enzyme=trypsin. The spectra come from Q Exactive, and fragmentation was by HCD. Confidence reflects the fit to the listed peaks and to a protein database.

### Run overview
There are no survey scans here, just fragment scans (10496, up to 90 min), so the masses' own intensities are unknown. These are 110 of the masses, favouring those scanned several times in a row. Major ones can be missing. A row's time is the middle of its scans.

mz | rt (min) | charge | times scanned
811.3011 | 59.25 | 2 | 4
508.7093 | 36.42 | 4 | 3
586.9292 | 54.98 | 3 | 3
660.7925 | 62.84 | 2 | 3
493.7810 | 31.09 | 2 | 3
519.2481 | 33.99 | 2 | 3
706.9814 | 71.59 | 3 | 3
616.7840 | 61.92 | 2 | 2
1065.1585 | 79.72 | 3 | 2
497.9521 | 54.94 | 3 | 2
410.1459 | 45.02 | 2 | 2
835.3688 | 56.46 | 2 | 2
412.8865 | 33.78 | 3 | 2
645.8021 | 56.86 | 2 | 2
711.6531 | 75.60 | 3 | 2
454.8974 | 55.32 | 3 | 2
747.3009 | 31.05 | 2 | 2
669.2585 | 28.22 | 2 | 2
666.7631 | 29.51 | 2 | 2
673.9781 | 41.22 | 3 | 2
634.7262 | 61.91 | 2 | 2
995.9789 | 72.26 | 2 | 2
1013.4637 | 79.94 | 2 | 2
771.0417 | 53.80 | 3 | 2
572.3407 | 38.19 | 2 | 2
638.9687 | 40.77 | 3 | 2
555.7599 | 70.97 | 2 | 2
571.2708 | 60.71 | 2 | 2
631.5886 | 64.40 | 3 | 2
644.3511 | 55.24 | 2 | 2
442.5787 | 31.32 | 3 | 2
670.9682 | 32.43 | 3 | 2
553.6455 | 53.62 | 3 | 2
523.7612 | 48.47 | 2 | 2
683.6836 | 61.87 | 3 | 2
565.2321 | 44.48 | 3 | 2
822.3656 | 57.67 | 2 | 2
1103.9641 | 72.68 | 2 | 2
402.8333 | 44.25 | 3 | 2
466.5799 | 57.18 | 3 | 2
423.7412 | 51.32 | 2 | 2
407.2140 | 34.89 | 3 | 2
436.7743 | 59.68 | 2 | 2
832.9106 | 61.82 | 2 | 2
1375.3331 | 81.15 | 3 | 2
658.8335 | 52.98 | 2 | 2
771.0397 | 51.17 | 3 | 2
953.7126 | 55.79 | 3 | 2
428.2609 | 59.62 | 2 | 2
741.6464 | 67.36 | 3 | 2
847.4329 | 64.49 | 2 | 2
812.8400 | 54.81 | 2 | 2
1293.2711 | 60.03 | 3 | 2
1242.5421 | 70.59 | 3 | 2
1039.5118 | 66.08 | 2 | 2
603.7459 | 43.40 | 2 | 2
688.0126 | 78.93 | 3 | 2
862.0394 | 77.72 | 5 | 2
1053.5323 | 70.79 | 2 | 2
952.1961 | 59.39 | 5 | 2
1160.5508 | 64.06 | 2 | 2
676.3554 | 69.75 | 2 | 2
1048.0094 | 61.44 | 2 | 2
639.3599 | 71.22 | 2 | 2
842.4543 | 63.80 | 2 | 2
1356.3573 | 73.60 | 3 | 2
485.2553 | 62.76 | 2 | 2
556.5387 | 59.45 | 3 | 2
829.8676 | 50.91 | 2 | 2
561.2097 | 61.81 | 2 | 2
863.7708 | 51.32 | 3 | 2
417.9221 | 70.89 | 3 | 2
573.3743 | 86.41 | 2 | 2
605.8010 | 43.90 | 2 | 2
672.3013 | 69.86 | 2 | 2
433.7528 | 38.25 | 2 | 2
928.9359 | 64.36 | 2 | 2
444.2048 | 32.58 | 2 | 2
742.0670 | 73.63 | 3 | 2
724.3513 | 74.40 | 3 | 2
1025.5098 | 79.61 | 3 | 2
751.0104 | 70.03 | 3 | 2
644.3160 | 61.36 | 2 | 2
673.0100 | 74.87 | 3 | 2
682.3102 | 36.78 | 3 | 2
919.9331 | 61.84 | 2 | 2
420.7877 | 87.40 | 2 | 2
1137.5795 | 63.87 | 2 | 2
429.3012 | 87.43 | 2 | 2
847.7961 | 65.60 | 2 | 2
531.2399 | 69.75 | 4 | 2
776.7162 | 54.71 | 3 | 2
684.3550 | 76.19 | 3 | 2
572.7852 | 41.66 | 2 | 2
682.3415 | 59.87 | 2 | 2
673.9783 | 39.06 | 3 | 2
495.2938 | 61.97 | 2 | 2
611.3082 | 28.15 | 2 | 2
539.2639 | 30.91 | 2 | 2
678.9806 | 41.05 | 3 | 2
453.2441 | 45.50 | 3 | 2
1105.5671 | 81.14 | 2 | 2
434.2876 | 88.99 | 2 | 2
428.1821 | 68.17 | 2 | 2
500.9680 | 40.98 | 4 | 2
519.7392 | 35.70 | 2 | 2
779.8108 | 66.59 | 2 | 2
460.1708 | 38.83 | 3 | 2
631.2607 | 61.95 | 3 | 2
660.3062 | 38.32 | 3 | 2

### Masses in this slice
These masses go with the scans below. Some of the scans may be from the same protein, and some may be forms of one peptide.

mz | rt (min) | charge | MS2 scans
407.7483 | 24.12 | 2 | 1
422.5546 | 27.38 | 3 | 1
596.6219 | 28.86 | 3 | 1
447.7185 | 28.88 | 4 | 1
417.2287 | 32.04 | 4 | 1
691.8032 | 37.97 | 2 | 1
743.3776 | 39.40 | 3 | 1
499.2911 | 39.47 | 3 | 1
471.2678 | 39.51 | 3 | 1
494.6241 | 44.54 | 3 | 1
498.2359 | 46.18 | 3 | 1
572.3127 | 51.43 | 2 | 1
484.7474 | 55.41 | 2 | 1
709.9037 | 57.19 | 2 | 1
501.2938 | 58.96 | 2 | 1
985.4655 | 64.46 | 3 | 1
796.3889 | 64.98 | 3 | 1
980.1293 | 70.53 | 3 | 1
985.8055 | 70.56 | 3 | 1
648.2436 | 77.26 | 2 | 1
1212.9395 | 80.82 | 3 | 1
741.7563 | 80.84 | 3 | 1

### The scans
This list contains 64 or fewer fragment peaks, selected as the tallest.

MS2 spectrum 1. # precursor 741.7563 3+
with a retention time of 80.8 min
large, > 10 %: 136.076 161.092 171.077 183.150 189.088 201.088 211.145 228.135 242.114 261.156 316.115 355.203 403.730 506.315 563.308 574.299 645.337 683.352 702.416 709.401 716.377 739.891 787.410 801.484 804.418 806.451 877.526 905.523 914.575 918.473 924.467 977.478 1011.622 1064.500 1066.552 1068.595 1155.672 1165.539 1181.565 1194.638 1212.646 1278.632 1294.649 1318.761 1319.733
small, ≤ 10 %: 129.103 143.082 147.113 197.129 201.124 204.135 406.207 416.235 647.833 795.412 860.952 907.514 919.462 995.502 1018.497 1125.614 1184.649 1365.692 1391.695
Leading candidate: RPLINDPVYGSPLVTQLVNK (confidence 99%)
Fragment matches: 129.103 = y1-H2O+; 136.076 = Imm-Y; 147.113 = y1+; 183.150 = int. PL-CO; 197.129 = int. PV; 201.124 = int. VT; 211.145 = int. PL; 228.135 = int. IN; 242.114 = int. GSP; 261.156 = y2+; 355.203 = b6++; 403.730 = b7++; 506.315 = y9++; 563.308 = b10++; 702.416 = y6+; 709.401 = b6+; 801.484 = y7+; 806.451 = b7+; 877.526 = a8+; 905.523 = b8+; 914.575 = y8+; 1011.622 = y9+; 1068.595 = b9+; 1125.614 = b10+; 1155.672 = y11+; 1184.649 = a11+; 1194.638 = b11-H2O+; 1212.646 = b11+

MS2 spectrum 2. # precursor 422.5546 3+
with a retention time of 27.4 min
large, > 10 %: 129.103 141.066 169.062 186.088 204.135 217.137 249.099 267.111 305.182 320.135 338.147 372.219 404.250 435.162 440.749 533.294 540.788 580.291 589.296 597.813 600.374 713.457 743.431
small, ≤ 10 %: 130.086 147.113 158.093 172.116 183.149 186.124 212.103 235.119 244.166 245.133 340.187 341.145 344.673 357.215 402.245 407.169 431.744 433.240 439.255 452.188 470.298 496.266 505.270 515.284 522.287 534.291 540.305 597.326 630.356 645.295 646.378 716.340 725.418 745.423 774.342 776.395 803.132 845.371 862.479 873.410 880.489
Leading candidate: ANAEHPIEVTGK (confidence 99%)
Fragment matches: 129.103 = y1-H2O+; 130.086 = y1-NH3+; 147.113 = y1+; 158.093 = a2+; 169.062 = b2-NH3+; 186.088 = b2+; 186.124 = y2-H2O+; 204.135 = y2+; 235.119 = int. HP; 249.099 = int. EH-H2O; 267.111 = int. EH; 305.182 = y3+; 320.135 = int. AEH-H2O; 338.147 = int. AEH; 340.187 = int. PIE; 372.219 = y7++; 404.250 = y4+; 431.744 = y8-H2O++; 439.255 = int. PIEV; 440.749 = y8++; 452.188 = int. NAEH; 496.266 = y9-H2O++; 505.270 = y9++; 515.284 = y5-H2O+; 533.294 = y5+; 540.305 = int. PIEVT; 540.788 = y10++; 589.296 = y11-NH3++; 597.326 = int. PIEVTG; 597.813 = y11++; 646.378 = y6+; 716.340 = b7-NH3+; 725.418 = y7-H2O+; 743.431 = y7+; 862.479 = y8-H2O+; 880.489 = y8+

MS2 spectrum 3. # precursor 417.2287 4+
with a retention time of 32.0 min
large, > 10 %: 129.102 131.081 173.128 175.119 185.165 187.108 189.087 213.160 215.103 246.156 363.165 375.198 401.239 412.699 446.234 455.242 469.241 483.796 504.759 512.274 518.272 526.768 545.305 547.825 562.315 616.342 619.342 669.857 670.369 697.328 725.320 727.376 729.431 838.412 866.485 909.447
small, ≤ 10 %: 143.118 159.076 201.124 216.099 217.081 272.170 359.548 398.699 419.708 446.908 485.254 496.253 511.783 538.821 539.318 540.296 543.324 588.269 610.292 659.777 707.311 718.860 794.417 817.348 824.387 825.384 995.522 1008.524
Leading candidate: IVDTNKEHLAVAEAR (confidence 99%)
Fragment matches: 175.119 = y1+; 185.165 = a2+; 187.108 = int. VD-CO; 189.087 = int. DT-CO; 213.160 = b2+; 215.103 = int. VD; 216.099 = int. TN; 217.081 = int. DT; 246.156 = y2+; 375.198 = y3+; 446.234 = y4+; 446.908 = y12+++; 469.241 = b8++; 485.254 = y13+++; 518.272 = y14+++; 545.305 = y5+; 562.315 = y10++; 616.342 = y6+; 619.342 = y11++; 669.857 = y12++; 718.860 = y13-NH3++; 727.376 = y13++; 729.431 = y7+; 866.485 = y8+; 995.522 = y9+

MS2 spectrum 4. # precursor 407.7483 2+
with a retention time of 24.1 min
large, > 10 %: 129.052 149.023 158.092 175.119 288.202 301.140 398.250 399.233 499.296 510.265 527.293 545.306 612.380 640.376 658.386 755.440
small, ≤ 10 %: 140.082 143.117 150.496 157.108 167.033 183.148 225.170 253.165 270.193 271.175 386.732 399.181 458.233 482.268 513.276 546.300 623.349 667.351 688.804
Leading candidate: RVAAELR (confidence 55%)
Fragment matches: 157.108 = y1-H2O+; 158.092 = y1-NH3+; 175.119 = y1+; 270.193 = y2-H2O+; 271.175 = y2-NH3+; 288.202 = y2+; 398.250 = b4+; 399.233 = precursor-NH3++; 499.296 = a5+; 510.265 = b5-NH3+; 527.293 = b5+; 612.380 = a6+; 623.349 = b6-NH3+; 640.376 = b6+; 658.386 = y6+

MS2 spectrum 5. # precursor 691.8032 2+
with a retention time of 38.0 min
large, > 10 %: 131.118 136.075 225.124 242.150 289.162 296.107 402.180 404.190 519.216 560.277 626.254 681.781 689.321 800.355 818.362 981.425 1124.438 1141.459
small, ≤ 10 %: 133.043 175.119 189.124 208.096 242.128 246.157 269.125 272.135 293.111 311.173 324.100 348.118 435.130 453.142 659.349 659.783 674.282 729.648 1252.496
Leading candidate: LQC(cam)YEGLDDNR (confidence 99%)
Fragment matches: 133.043 = Imm-C(cam); 136.075 = Imm-Y; 175.119 = y1+; 225.124 = b2-NH3+; 242.150 = b2+; 272.135 = y2-NH3+; 289.162 = y2+; 293.111 = int. YE; 296.107 = int. C(cam)Y-CO; 324.100 = int. C(cam)Y; 402.180 = b3+; 404.190 = y3+; 435.130 = int. C(cam)YE-H2O; 453.142 = int. C(cam)YE; 519.216 = y4+; 626.254 = y10-H2O++; 689.321 = y6+; 800.355 = y7-H2O+; 818.362 = y7+; 981.425 = y8+; 1124.438 = y9-NH3+; 1141.459 = y9+; 1252.496 = y10-NH3+

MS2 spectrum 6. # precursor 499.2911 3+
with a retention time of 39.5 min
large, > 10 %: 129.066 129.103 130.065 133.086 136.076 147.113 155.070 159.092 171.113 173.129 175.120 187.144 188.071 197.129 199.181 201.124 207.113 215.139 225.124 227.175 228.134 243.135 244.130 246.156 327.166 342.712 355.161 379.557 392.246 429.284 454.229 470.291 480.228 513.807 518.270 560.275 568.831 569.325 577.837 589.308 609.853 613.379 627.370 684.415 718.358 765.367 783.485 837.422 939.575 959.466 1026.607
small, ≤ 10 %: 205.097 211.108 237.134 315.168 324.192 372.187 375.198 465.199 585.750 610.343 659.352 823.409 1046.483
Leading candidate: EIVQSGVVAVGRGPK (confidence 99%)
Fragment matches: 129.103 = y1-H2O+; 147.113 = y1+; 171.113 = int. VA; 215.139 = a2+; 225.124 = b2-H2O+; 228.134 = int. VQ; 243.135 = b2+; 244.130 = int. SGV; 315.168 = int. VQS; 324.192 = b3-H2O+; 342.712 = y7++; 372.187 = int. VQSG; 392.246 = y8++; 470.291 = y10++; 513.807 = y11++; 568.831 = y12-H2O++; 569.325 = y12-NH3++; 577.837 = y12++; 613.379 = y6+; 627.370 = y13++; 684.415 = y7+; 783.485 = y8+; 939.575 = y10+; 1026.607 = y11+

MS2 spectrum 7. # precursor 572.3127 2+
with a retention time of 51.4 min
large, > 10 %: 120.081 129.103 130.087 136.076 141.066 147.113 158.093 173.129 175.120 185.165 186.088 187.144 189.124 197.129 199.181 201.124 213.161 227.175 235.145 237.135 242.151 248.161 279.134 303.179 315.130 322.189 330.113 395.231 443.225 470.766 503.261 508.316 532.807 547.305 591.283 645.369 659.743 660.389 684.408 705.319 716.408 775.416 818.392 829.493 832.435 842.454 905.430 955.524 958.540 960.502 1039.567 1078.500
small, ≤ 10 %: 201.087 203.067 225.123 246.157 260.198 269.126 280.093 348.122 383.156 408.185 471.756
Leading candidate: NAELAHIFTK (confidence 99%)
Fragment matches: 120.081 = Imm-F; 129.103 = y1-H2O+; 130.087 = y1-NH3+; 147.113 = y1+; 158.093 = a2+; 186.088 = b2+; 248.161 = y2+; 315.130 = b3+; 322.189 = int. LAH; 395.231 = y3+; 470.766 = y8-H2O++; 508.316 = y4+; 645.369 = y5+; 716.408 = y6+; 829.493 = y7+; 958.540 = y8+
Likely co-fragmented peptide: QISNLQQSISDAEQR/3 at m/z 572.95, with 175.120 = y1+; 242.151 = b2+; 303.179 = y2+; 443.225 = b4+; 503.261 = y4+; 705.319 = y6+; 905.430 = y8+

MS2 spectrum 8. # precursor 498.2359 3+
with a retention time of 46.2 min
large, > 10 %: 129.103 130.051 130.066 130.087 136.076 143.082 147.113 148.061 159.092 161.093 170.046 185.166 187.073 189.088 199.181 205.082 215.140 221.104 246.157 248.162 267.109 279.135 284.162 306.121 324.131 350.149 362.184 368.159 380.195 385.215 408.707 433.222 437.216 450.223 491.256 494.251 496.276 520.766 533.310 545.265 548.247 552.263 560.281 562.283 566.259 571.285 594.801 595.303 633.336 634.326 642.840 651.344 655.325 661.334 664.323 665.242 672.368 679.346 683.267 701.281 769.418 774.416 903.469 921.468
Leading candidate: EIHADLLEHTEGE (confidence 99%)
Fragment matches: 130.051 = y1-H2O+; 148.061 = y1+; 187.073 = y2-H2O+; 205.082 = y2+; 215.140 = a2+; 324.131 = int. HAD; 350.149 = int. EHT-H2O; 362.184 = b3-H2O+; 368.159 = int. EHT; 380.195 = b3+; 433.222 = b4-H2O+; 437.216 = int. IHAD; 520.766 = b9-H2O++; 548.247 = b5-H2O+; 566.259 = b5+; 571.285 = b10-H2O++; 651.344 = a6+; 661.334 = b6-H2O+; 664.323 = b12-H2O++; 679.346 = b6+; 683.267 = y6-H2O+; 701.281 = y6+; 774.416 = b7-H2O+; 903.469 = b8-H2O+; 921.468 = b8+

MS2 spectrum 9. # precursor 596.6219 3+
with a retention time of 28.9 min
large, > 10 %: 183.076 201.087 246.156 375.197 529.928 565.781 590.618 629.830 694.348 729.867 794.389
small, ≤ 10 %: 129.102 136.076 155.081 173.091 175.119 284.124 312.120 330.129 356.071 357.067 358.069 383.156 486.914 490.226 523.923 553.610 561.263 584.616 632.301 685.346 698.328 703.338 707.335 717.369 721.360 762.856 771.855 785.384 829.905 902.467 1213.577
Leading candidate: EAEAEKARAEAAADEAR (confidence 99%)
Fragment matches: 173.091 = a2+; 175.119 = y1+; 183.076 = b2-H2O+; 201.087 = b2+; 246.156 = y2+; 312.120 = b3-H2O+; 330.129 = b3+; 375.197 = y3+; 383.156 = b4-H2O+; 486.914 = y14+++; 490.226 = y4+; 529.928 = y15+++; 553.610 = y16+++; 561.263 = y5+; 565.781 = y11++; 590.618 = precursor-H2O+++; 629.830 = y12++; 632.301 = y6+; 685.346 = y13-H2O++; 694.348 = y13++; 698.328 = b14-H2O++; 703.338 = y7+; 707.335 = b14++; 721.360 = y14-NH3++; 729.867 = y14++; 762.856 = b15-H2O++; 771.855 = b15++; 785.384 = y15-H2O++; 794.389 = y15++; 829.905 = y16++

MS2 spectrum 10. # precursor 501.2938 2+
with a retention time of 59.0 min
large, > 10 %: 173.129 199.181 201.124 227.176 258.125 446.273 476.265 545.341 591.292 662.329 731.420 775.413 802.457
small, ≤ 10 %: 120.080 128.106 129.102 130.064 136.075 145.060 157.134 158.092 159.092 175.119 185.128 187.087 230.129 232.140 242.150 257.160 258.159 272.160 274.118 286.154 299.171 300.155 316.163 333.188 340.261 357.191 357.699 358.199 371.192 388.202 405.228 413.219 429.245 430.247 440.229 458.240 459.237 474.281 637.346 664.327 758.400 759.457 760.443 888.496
Leading candidate: LILADAMVR (confidence 99%)
Fragment matches: 157.134 = int. LA-CO; 158.092 = y1-NH3+; 175.119 = y1+; 185.128 = int. LA; 199.181 = a2+; 227.176 = b2+; 257.160 = y2-NH3+; 300.155 = int. LAD; 340.261 = b3+; 371.192 = int. LADA; 388.202 = y3-NH3+; 405.228 = y3+; 459.237 = y4-NH3+; 476.265 = y4+; 591.292 = y5+; 662.329 = y6+; 775.413 = y7+; 888.496 = y8+

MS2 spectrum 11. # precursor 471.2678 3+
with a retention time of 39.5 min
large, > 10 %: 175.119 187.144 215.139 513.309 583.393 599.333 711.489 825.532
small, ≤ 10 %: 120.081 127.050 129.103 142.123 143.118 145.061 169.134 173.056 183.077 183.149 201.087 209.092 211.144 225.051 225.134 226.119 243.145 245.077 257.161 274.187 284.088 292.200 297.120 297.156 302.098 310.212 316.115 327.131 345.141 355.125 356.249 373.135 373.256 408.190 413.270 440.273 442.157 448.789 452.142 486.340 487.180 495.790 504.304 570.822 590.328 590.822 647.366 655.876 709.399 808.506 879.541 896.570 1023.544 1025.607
Leading candidate: TLGDEANKPLVVR (confidence 99%)
Fragment matches: 145.061 = int. GD-CO; 173.056 = int. GD; 175.119 = y1+; 183.077 = int. EA-H2O; 183.149 = int. PL-CO; 187.144 = a2+; 201.087 = int. EA; 211.144 = int. PL; 215.139 = b2+; 243.145 = int. NK; 245.077 = int. DE; 257.161 = y2-NH3+; 274.187 = y2+; 284.088 = int. GDE-H2O; 292.200 = y5++; 302.098 = int. GDE; 310.212 = int. PLV; 316.115 = int. DEA; 356.249 = y6++; 373.135 = int. GDEA; 373.256 = y3+; 413.270 = y7++; 440.273 = y8-NH3++; 448.789 = y8++; 486.340 = y4+; 504.304 = y9-H2O++; 513.309 = y9++; 570.822 = y10++; 583.393 = y5+; 590.328 = y11-H2O++; 590.822 = y11-NH3++; 599.333 = y11++; 647.366 = y12-NH3++; 655.876 = y12++; 711.489 = y6+; 808.506 = y7-NH3+; 825.532 = y7+; 879.541 = y8-NH3+; 896.570 = y8+; 1025.607 = y9+

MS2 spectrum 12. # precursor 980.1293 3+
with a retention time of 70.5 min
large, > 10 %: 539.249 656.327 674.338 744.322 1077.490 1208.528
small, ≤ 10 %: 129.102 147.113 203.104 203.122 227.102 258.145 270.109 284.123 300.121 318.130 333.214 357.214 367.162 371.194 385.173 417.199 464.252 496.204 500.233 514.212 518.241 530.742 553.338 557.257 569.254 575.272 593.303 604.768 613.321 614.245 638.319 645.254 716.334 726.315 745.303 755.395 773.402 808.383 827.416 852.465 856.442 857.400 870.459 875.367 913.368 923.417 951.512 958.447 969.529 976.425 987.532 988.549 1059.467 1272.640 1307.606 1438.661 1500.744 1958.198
Leading candidate: TTDVTGVVTLPEGTEMVMPGDNTEMSVK (confidence 99%)
Fragment matches: 129.102 = y1-H2O+; 147.113 = y1+; 203.104 = b2+; 227.102 = int. PE; 258.145 = int. VTG; 270.109 = int. PGD; 284.123 = int. PEG; 300.121 = b3-H2O+; 318.130 = b3+; 333.214 = y3+; 357.214 = int. VTGV; 385.173 = int. PEGT; 417.199 = b4+; 464.252 = y4+; 500.233 = b5-H2O+; 514.212 = int. PEGTE; 518.241 = b5+; 530.742 = y10-NH3++; 539.249 = y10++; 557.257 = b6-H2O+; 575.272 = b6+; 593.303 = y5+; 604.768 = y11++; 614.245 = int. PGDNTE; 645.254 = int. PEGTEM; 656.327 = b7-H2O+; 674.338 = b7+; 755.395 = b8-H2O+; 773.402 = b8+; 808.383 = y7+; 856.442 = b9-H2O+; 923.417 = y8+; 969.529 = b10-H2O+; 976.425 = y18++; 987.532 = b10+; 1059.467 = y10-H2O+; 1077.490 = y10+; 1208.528 = y11+; 1307.606 = y12+; 1438.661 = y13+; 1500.744 = b15+

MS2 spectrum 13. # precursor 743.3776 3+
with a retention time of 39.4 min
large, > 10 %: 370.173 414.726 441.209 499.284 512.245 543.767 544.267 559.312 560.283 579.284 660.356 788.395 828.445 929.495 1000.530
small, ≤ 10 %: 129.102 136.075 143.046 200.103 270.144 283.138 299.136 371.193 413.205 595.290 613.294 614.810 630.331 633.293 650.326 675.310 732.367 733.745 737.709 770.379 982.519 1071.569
Leading candidate: ASMKGEALPSGGAAATPATPSVEK (confidence 90%)
Fragment matches: 129.102 = y1-H2O+; 200.103 = int. GAA; 270.144 = int. ATP; 299.136 = int. PSGG; 370.173 = int. PSGGA; 371.193 = int. GEAL; 413.205 = int. PSVE; 414.726 = y8++; 441.209 = int. PSGGAA; 543.767 = b12++; 544.267 = b12++ iso1; 559.312 = y5+; 579.284 = b13++; 614.810 = b14++; 650.326 = b15++; 660.356 = y6+; 675.310 = b7+; 737.709 = precursor-NH3+++; 770.379 = b8-H2O+; 788.395 = b8+; 828.445 = y8+; 929.495 = y9+; 982.519 = y10-H2O+; 1000.530 = y10+; 1071.569 = y11+

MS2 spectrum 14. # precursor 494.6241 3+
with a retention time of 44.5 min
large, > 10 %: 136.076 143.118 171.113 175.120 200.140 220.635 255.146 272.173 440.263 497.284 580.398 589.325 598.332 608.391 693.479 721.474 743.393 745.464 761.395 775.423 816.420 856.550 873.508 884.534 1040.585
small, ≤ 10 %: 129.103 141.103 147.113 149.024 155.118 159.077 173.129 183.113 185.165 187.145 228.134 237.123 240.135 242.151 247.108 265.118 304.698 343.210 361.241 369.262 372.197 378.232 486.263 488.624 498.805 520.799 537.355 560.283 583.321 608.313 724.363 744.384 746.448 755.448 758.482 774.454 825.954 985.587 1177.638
Leading candidate: LVRPAAIYTGPAPR (confidence 99%)
Fragment matches: 136.076 = Imm-Y; 159.077 = int. TG; 175.120 = y1+; 185.165 = a2+; 220.635 = y4++; 237.123 = int. YT-CO; 240.135 = int. PAA; 247.108 = int. YT-H2O; 255.146 = y2-NH3+; 265.118 = int. YT; 272.173 = y2+; 304.698 = b6++; 343.210 = y3+; 361.241 = b7++; 369.262 = b3+; 372.197 = y7-H2O++; 440.263 = y4+; 488.624 = precursor-H2O+++; 497.284 = y5+; 537.355 = b5+; 580.398 = a6+; 598.332 = y6+; 608.391 = b6+; 693.479 = a7+; 721.474 = b7+; 743.393 = y7-H2O+; 761.395 = y7+; 884.534 = b8+; 985.587 = b9+

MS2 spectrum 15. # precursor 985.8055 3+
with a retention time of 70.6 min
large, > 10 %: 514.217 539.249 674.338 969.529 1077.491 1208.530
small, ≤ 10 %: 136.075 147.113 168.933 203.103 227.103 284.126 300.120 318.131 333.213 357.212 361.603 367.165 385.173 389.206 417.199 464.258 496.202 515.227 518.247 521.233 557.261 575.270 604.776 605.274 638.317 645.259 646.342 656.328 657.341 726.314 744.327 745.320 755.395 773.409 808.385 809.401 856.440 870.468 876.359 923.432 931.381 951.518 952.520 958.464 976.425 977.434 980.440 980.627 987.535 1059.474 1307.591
Leading candidate: TTDVTGVVTLPEGTEM(ox)VMPGDNTEMSVK with an M+1 precursor (confidence 80%) / TTDVTGVVTLP(ox)EGTEMVMPGDNTEMSVK with an M+1 precursor (confidence 10%)
Fragment matches (top candidate): 147.113 = y1+; 203.103 = b2+; 227.103 = int. PE; 284.126 = int. PEG; 300.120 = b3-H2O+; 318.131 = b3+; 333.213 = y3+; 357.212 = int. VTGV; 385.173 = int. PEGT; 389.206 = a4+; 417.199 = b4+; 464.258 = y4+; 514.217 = int. PEGTE; 518.247 = b5+; 539.249 = y10++; 557.261 = b6-H2O+; 575.270 = b6+; 604.776 = y11++; 605.274 = y11++ iso1; 646.342 = a7+; 656.328 = b7-H2O+; 674.338 = b7+; 755.395 = b8-H2O+; 773.409 = b8+; 808.385 = y7+; 856.440 = b9-H2O+; 969.529 = b10-H2O+; 980.440 = y9+; 987.535 = b10+; 1059.474 = y10-H2O+; 1077.491 = y10+; 1208.530 = y11+; 1307.591 = y12+

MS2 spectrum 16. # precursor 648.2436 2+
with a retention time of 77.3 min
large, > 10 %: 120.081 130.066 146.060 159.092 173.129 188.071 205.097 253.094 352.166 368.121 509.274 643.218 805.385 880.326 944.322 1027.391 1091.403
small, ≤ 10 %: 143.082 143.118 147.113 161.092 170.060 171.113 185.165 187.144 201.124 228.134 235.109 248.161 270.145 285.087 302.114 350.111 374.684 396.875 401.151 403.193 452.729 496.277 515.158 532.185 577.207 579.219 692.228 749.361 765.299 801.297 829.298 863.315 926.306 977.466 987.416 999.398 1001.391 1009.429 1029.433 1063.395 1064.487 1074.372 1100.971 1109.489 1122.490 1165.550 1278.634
Leading candidate: DHDM(ox)QWDFW (confidence 99%)
Fragment matches: 120.081 = Imm-F; 159.092 = Imm-W; 205.097 = y1+; 253.094 = b2+; 350.111 = b3-H2O+; 352.166 = y2+; 368.121 = b3+; 515.158 = b4+; 577.207 = int. DM(ox)QW; 579.219 = b5-CH4SO+; 643.218 = b5+; 765.299 = b6-CH4SO+; 801.297 = a6+; 829.298 = b6+; 880.326 = b7-CH4SO+; 926.306 = b7-H2O+; 944.322 = b7+; 1027.391 = b8-CH4SO+; 1074.372 = b8-NH3+

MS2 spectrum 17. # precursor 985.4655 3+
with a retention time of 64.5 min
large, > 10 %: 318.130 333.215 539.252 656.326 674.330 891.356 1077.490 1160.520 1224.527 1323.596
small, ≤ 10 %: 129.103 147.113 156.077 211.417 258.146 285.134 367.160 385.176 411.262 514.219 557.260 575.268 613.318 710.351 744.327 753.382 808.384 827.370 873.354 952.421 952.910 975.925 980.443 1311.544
Compared with scan 12, this peptide measures about 16.01 Da heavier. Recurring here: that scan's b3+, b6+, y1+, y3+, y7+, y10+ and y10++. Moved by the same mass: scan 12's y11+ to 1224.527, y12+ to 1323.596.
Leading candidate: TTDVTGVVTLPEGTEMVM(ox)PGDNTEMSVK (confidence 90%)
Fragment matches: 129.103 = y1-H2O+; 147.113 = y1+; 258.146 = int. VTG; 318.130 = b3+; 333.215 = y3+; 411.262 = int. VTLP; 514.219 = int. PEGTE; 539.252 = y10++; 557.260 = b6-H2O+; 575.268 = b6+; 656.326 = b7-H2O+; 808.384 = y7+; 980.443 = y9+; 1077.490 = y10+; 1224.527 = y11+; 1323.596 = y12+

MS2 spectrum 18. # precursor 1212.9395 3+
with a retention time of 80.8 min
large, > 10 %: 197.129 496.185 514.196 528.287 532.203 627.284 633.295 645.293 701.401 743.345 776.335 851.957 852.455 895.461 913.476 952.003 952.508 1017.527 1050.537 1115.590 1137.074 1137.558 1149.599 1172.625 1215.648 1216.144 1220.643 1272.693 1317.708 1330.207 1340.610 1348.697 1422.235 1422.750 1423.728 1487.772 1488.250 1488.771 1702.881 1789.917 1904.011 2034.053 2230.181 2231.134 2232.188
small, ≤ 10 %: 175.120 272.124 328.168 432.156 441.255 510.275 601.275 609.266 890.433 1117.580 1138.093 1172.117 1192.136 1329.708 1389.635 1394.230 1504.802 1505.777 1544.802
Leading candidate: EMSTTIMGQDISLPVMISPTGVQAVHPDGEVAVAR (confidence 99%)
Fragment matches: 175.120 = y1+; 197.129 = int. PV; 328.168 = int. PVM; 432.156 = int. MGQD; 441.255 = int. LPVM; 528.287 = int. PVMIS; 532.203 = b5-H2O+; 645.293 = b6-H2O+; 701.401 = y7+; 776.335 = b7-H2O+; 851.957 = y17++; 852.455 = y17++ iso1; 895.461 = y18++; 913.476 = y9+; 952.003 = y19++; 952.508 = y19++ iso1; 1017.527 = y20++; 1050.537 = y10+; 1115.590 = y22++; 1149.599 = y11+; 1172.117 = y23++; 1172.625 = y23++ iso1; 1215.648 = y24++; 1216.144 = y24++ iso1; 1220.643 = y12+; 1329.708 = y26++; 1330.207 = y26++ iso1; 1348.697 = y13+; 1389.635 = b13-H2O+; 1422.235 = y28++; 1487.772 = y29++; 1504.802 = y15+; 1702.881 = y17+; 1789.917 = y18+; 2034.053 = y20+; 2230.181 = y22+

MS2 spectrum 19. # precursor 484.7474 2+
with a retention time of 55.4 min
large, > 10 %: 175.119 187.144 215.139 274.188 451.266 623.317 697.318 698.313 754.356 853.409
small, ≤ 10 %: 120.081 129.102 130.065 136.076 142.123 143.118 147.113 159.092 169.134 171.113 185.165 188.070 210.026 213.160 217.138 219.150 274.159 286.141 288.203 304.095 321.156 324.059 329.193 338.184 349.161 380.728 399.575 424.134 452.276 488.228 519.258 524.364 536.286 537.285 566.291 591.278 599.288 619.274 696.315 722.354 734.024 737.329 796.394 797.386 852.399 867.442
Leading candidate: TLMGDLYR (confidence 99%)
Fragment matches: 136.076 = Imm-Y; 175.119 = y1+; 187.144 = a2+; 215.139 = b2+; 286.141 = int. GDL; 304.095 = int. MGD; 321.156 = y2-NH3+; 338.184 = y2+; 451.266 = y3+; 566.291 = y4+; 623.317 = y5+; 737.329 = y6-NH3+; 754.356 = y6+; 867.442 = y7+

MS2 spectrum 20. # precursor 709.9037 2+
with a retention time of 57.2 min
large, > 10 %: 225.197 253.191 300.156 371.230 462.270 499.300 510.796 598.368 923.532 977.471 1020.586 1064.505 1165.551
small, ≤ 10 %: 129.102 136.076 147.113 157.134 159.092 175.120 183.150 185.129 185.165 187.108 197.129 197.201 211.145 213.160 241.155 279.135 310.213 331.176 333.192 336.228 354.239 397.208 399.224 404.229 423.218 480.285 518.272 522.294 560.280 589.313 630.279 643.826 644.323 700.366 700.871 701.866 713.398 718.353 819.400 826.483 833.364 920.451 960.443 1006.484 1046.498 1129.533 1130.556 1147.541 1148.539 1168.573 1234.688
Leading candidate: IADVPPLDVPVQR (confidence 99%)
Fragment matches: 157.134 = a2+; 175.120 = y1+; 183.150 = int. PL-CO; 185.129 = b2+; 197.129 = int. VP; 211.145 = int. PL; 300.156 = b3+; 371.230 = a4+; 399.224 = b4+; 462.270 = y8++; 499.300 = y4+; 510.796 = y9++; 522.294 = int. PPLDV; 598.368 = y5+; 713.398 = y6+; 826.483 = y7+; 923.532 = y8+; 1020.586 = y9+; 1234.688 = y11+

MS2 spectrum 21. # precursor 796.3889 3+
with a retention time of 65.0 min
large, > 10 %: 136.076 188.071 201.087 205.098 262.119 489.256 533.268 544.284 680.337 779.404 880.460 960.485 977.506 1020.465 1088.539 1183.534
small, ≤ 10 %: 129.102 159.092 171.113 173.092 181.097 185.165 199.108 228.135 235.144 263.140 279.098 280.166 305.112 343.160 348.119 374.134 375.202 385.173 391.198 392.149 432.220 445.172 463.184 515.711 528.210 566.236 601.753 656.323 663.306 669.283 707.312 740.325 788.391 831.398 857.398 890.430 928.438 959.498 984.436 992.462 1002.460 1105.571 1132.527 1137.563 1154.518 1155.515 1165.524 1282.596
Leading candidate: AELGGDLSGGYYVQPTVFTGNNK (confidence 99%)
Fragment matches: 129.102 = y1-H2O+; 136.076 = Imm-Y; 171.113 = int. LG; 173.092 = a2+; 181.097 = int. PT-H2O; 199.108 = int. PT; 201.087 = b2+; 228.135 = int. VQ; 235.144 = int. YV-CO; 263.140 = int. YV; 343.160 = int. LGGD; 375.202 = y3+; 391.198 = int. YVQ; 432.220 = y4+; 489.256 = y9++; 533.268 = y5+; 544.284 = y10-H2O++; 656.323 = b7+; 663.306 = y6-NH3+; 680.337 = y6+; 779.404 = y7+; 857.398 = b10+; 880.460 = y8+; 959.498 = y9-H2O+; 960.485 = y9-NH3+; 977.506 = y9+; 1002.460 = b11-H2O+; 1020.465 = b11+; 1088.539 = y10-NH3+; 1105.571 = y10+; 1165.524 = b12-H2O+; 1183.534 = b12+; 1282.596 = b13+

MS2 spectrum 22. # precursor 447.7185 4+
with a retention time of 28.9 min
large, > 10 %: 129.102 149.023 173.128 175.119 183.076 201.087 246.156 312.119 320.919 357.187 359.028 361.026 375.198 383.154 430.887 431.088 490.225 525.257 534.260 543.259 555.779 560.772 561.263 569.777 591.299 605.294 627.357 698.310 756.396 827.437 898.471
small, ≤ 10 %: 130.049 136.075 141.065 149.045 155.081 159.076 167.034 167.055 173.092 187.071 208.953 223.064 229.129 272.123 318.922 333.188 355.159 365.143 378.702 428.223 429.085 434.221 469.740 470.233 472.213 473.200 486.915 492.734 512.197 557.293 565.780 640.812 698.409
Same neutral mass as scan 9, in a different charge state and at about the same time. The peaks in common include scan 9's b2+, y1+, y2+, y3+, y4+, y5+, y11++ and y14+++.
Leading candidate: EAEAEKARAEAAADEAR (confidence 99%)
Fragment matches: 159.076 = int. AD-CO; 173.092 = a2+; 175.119 = y1+; 183.076 = b2-H2O+; 187.071 = int. AD; 201.087 = b2+; 229.129 = y2-NH3+; 246.156 = y2+; 272.123 = int. AEA; 312.119 = b3-H2O+; 357.187 = y3-H2O+; 375.198 = y3+; 383.154 = b4-H2O+; 428.223 = int. ARAE; 434.221 = b8-H2O++; 469.740 = b9-H2O++; 470.233 = b9-NH3++; 472.213 = y4-H2O+; 473.200 = y4-NH3+; 486.915 = y14+++; 490.225 = y4+; 512.197 = b5-H2O+; 534.260 = b10-H2O++; 543.259 = b10++; 561.263 = y5+; 565.780 = y11++; 569.777 = b11-H2O++; 605.294 = b12-H2O++; 640.812 = b13-H2O++

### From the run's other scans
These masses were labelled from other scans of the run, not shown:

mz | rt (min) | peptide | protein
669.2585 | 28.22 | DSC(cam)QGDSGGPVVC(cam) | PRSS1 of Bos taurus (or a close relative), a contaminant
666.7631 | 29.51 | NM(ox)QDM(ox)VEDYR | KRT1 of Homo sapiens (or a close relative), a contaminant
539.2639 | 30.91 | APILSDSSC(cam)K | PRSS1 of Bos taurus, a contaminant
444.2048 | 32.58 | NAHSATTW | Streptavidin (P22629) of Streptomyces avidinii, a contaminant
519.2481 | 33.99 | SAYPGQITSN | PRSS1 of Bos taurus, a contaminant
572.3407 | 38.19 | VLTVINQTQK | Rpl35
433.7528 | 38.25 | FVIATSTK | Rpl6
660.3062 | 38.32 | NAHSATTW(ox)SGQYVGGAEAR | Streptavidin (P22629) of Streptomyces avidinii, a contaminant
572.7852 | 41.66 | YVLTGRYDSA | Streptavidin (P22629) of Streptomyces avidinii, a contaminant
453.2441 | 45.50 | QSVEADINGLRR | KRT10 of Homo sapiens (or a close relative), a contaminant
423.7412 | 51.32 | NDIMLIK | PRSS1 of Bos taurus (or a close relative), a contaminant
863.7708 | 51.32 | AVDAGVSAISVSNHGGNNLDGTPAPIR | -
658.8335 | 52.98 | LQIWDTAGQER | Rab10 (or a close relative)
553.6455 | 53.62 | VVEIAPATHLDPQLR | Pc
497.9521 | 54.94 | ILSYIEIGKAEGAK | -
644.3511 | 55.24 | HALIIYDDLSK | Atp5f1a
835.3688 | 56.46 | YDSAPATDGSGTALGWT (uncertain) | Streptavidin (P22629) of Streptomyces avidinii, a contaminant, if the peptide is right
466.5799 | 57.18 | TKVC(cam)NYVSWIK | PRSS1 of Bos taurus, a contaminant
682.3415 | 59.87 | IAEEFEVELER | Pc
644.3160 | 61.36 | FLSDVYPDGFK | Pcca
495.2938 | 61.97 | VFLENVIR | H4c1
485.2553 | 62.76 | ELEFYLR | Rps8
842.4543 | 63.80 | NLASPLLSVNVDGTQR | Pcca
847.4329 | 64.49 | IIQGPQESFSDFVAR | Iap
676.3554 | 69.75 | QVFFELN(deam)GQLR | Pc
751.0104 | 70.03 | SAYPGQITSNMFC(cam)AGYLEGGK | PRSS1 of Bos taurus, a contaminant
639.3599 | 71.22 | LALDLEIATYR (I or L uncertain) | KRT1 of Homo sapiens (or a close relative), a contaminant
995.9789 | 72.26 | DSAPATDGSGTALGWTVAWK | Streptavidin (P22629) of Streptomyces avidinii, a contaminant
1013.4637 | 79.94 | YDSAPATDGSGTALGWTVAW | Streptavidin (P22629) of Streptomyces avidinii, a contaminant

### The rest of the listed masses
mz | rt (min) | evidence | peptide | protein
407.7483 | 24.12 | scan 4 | RVAAELR (uncertain) | -
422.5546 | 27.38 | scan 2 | ANAEHPIEVTGK | -
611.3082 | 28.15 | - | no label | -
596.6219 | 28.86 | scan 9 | EAEAEKARAEAAADEAR | -
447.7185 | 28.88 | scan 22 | EAEAEKARAEAAADEAR | -
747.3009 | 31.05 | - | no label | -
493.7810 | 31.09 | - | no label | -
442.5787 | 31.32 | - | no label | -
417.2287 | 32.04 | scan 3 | IVDTNKEHLAVAEAR | -
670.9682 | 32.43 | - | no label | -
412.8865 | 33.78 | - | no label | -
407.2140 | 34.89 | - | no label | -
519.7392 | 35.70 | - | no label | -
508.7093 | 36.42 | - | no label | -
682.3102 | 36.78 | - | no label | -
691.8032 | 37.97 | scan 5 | LQC(cam)YEGLDDNR | -
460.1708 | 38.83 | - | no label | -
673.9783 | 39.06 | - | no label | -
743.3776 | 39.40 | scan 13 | ASMKGEALPSGGAAATPATPSVEK | -
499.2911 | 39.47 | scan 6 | EIVQSGVVAVGRGPK | -
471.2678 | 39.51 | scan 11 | TLGDEANKPLVVR | -
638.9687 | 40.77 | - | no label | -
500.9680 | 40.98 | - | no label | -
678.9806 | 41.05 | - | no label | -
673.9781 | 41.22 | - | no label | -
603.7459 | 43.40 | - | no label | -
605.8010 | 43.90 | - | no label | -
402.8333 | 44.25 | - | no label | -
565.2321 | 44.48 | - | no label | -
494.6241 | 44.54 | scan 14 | LVRPAAIYTGPAPR | -
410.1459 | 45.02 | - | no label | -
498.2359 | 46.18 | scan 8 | EIHADLLEHTEGE | -
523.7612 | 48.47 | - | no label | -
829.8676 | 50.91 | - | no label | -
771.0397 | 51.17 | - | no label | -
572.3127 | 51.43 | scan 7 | NAELAHIFTK | -
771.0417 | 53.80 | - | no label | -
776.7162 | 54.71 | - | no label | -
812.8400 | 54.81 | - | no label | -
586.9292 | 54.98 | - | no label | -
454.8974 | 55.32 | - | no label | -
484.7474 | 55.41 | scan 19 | TLMGDLYR | -
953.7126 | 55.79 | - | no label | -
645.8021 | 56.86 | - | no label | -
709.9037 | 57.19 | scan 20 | IADVPPLDVPVQR | -
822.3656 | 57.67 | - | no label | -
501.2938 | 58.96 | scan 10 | LILADAMVR | -
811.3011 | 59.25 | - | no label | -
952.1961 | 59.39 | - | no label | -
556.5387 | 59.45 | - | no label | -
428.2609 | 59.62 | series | probably a PEG-type polymer or detergent, one of a series with steps of C2H4O | -
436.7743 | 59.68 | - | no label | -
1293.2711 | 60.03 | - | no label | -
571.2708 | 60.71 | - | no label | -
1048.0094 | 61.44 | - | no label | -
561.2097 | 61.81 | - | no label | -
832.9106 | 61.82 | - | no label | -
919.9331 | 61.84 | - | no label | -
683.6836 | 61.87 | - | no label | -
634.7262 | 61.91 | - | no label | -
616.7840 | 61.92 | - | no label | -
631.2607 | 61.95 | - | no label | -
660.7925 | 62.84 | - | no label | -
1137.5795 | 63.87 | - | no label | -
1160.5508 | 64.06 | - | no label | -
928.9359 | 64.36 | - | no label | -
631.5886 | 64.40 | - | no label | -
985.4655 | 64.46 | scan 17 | TTDVTGVVTLPEGTEMVM(ox)PGDNTEMSVK | -
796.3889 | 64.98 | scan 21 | AELGGDLSGGYYVQPTVFTGNNK | -
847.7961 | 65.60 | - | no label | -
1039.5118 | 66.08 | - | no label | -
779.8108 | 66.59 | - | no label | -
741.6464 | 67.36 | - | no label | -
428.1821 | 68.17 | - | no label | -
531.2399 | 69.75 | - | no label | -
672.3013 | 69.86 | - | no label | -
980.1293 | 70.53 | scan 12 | TTDVTGVVTLPEGTEMVMPGDNTEMSVK | -
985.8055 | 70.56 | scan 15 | TTDVTGVVTLPEGTEM(ox)VMPGDNTEMSVK with an M+1 precursor (site uncertain) | -
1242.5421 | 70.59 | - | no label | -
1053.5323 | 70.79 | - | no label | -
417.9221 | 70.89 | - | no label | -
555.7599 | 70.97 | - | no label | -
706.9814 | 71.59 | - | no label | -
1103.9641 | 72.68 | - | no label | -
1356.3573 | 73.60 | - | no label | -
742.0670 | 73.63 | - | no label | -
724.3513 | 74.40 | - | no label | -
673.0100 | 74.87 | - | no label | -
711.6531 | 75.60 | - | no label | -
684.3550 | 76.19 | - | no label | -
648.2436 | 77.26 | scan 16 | DHDM(ox)QWDFW | -
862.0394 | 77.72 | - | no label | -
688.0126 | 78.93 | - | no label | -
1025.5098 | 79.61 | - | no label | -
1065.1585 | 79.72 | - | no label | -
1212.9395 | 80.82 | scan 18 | EMSTTIMGQDISLPVMISPTGVQAVHPDGEVAVAR | -
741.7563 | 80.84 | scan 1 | RPLINDPVYGSPLVTQLVNK | -
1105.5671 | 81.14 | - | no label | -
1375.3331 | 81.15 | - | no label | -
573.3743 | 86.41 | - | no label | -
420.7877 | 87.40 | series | probably a PEG-type polymer or detergent, one of a series with steps of C2H4O | -
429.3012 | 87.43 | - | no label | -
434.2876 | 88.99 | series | probably a PEG-type polymer or detergent, one of a series with steps of C2H4O | -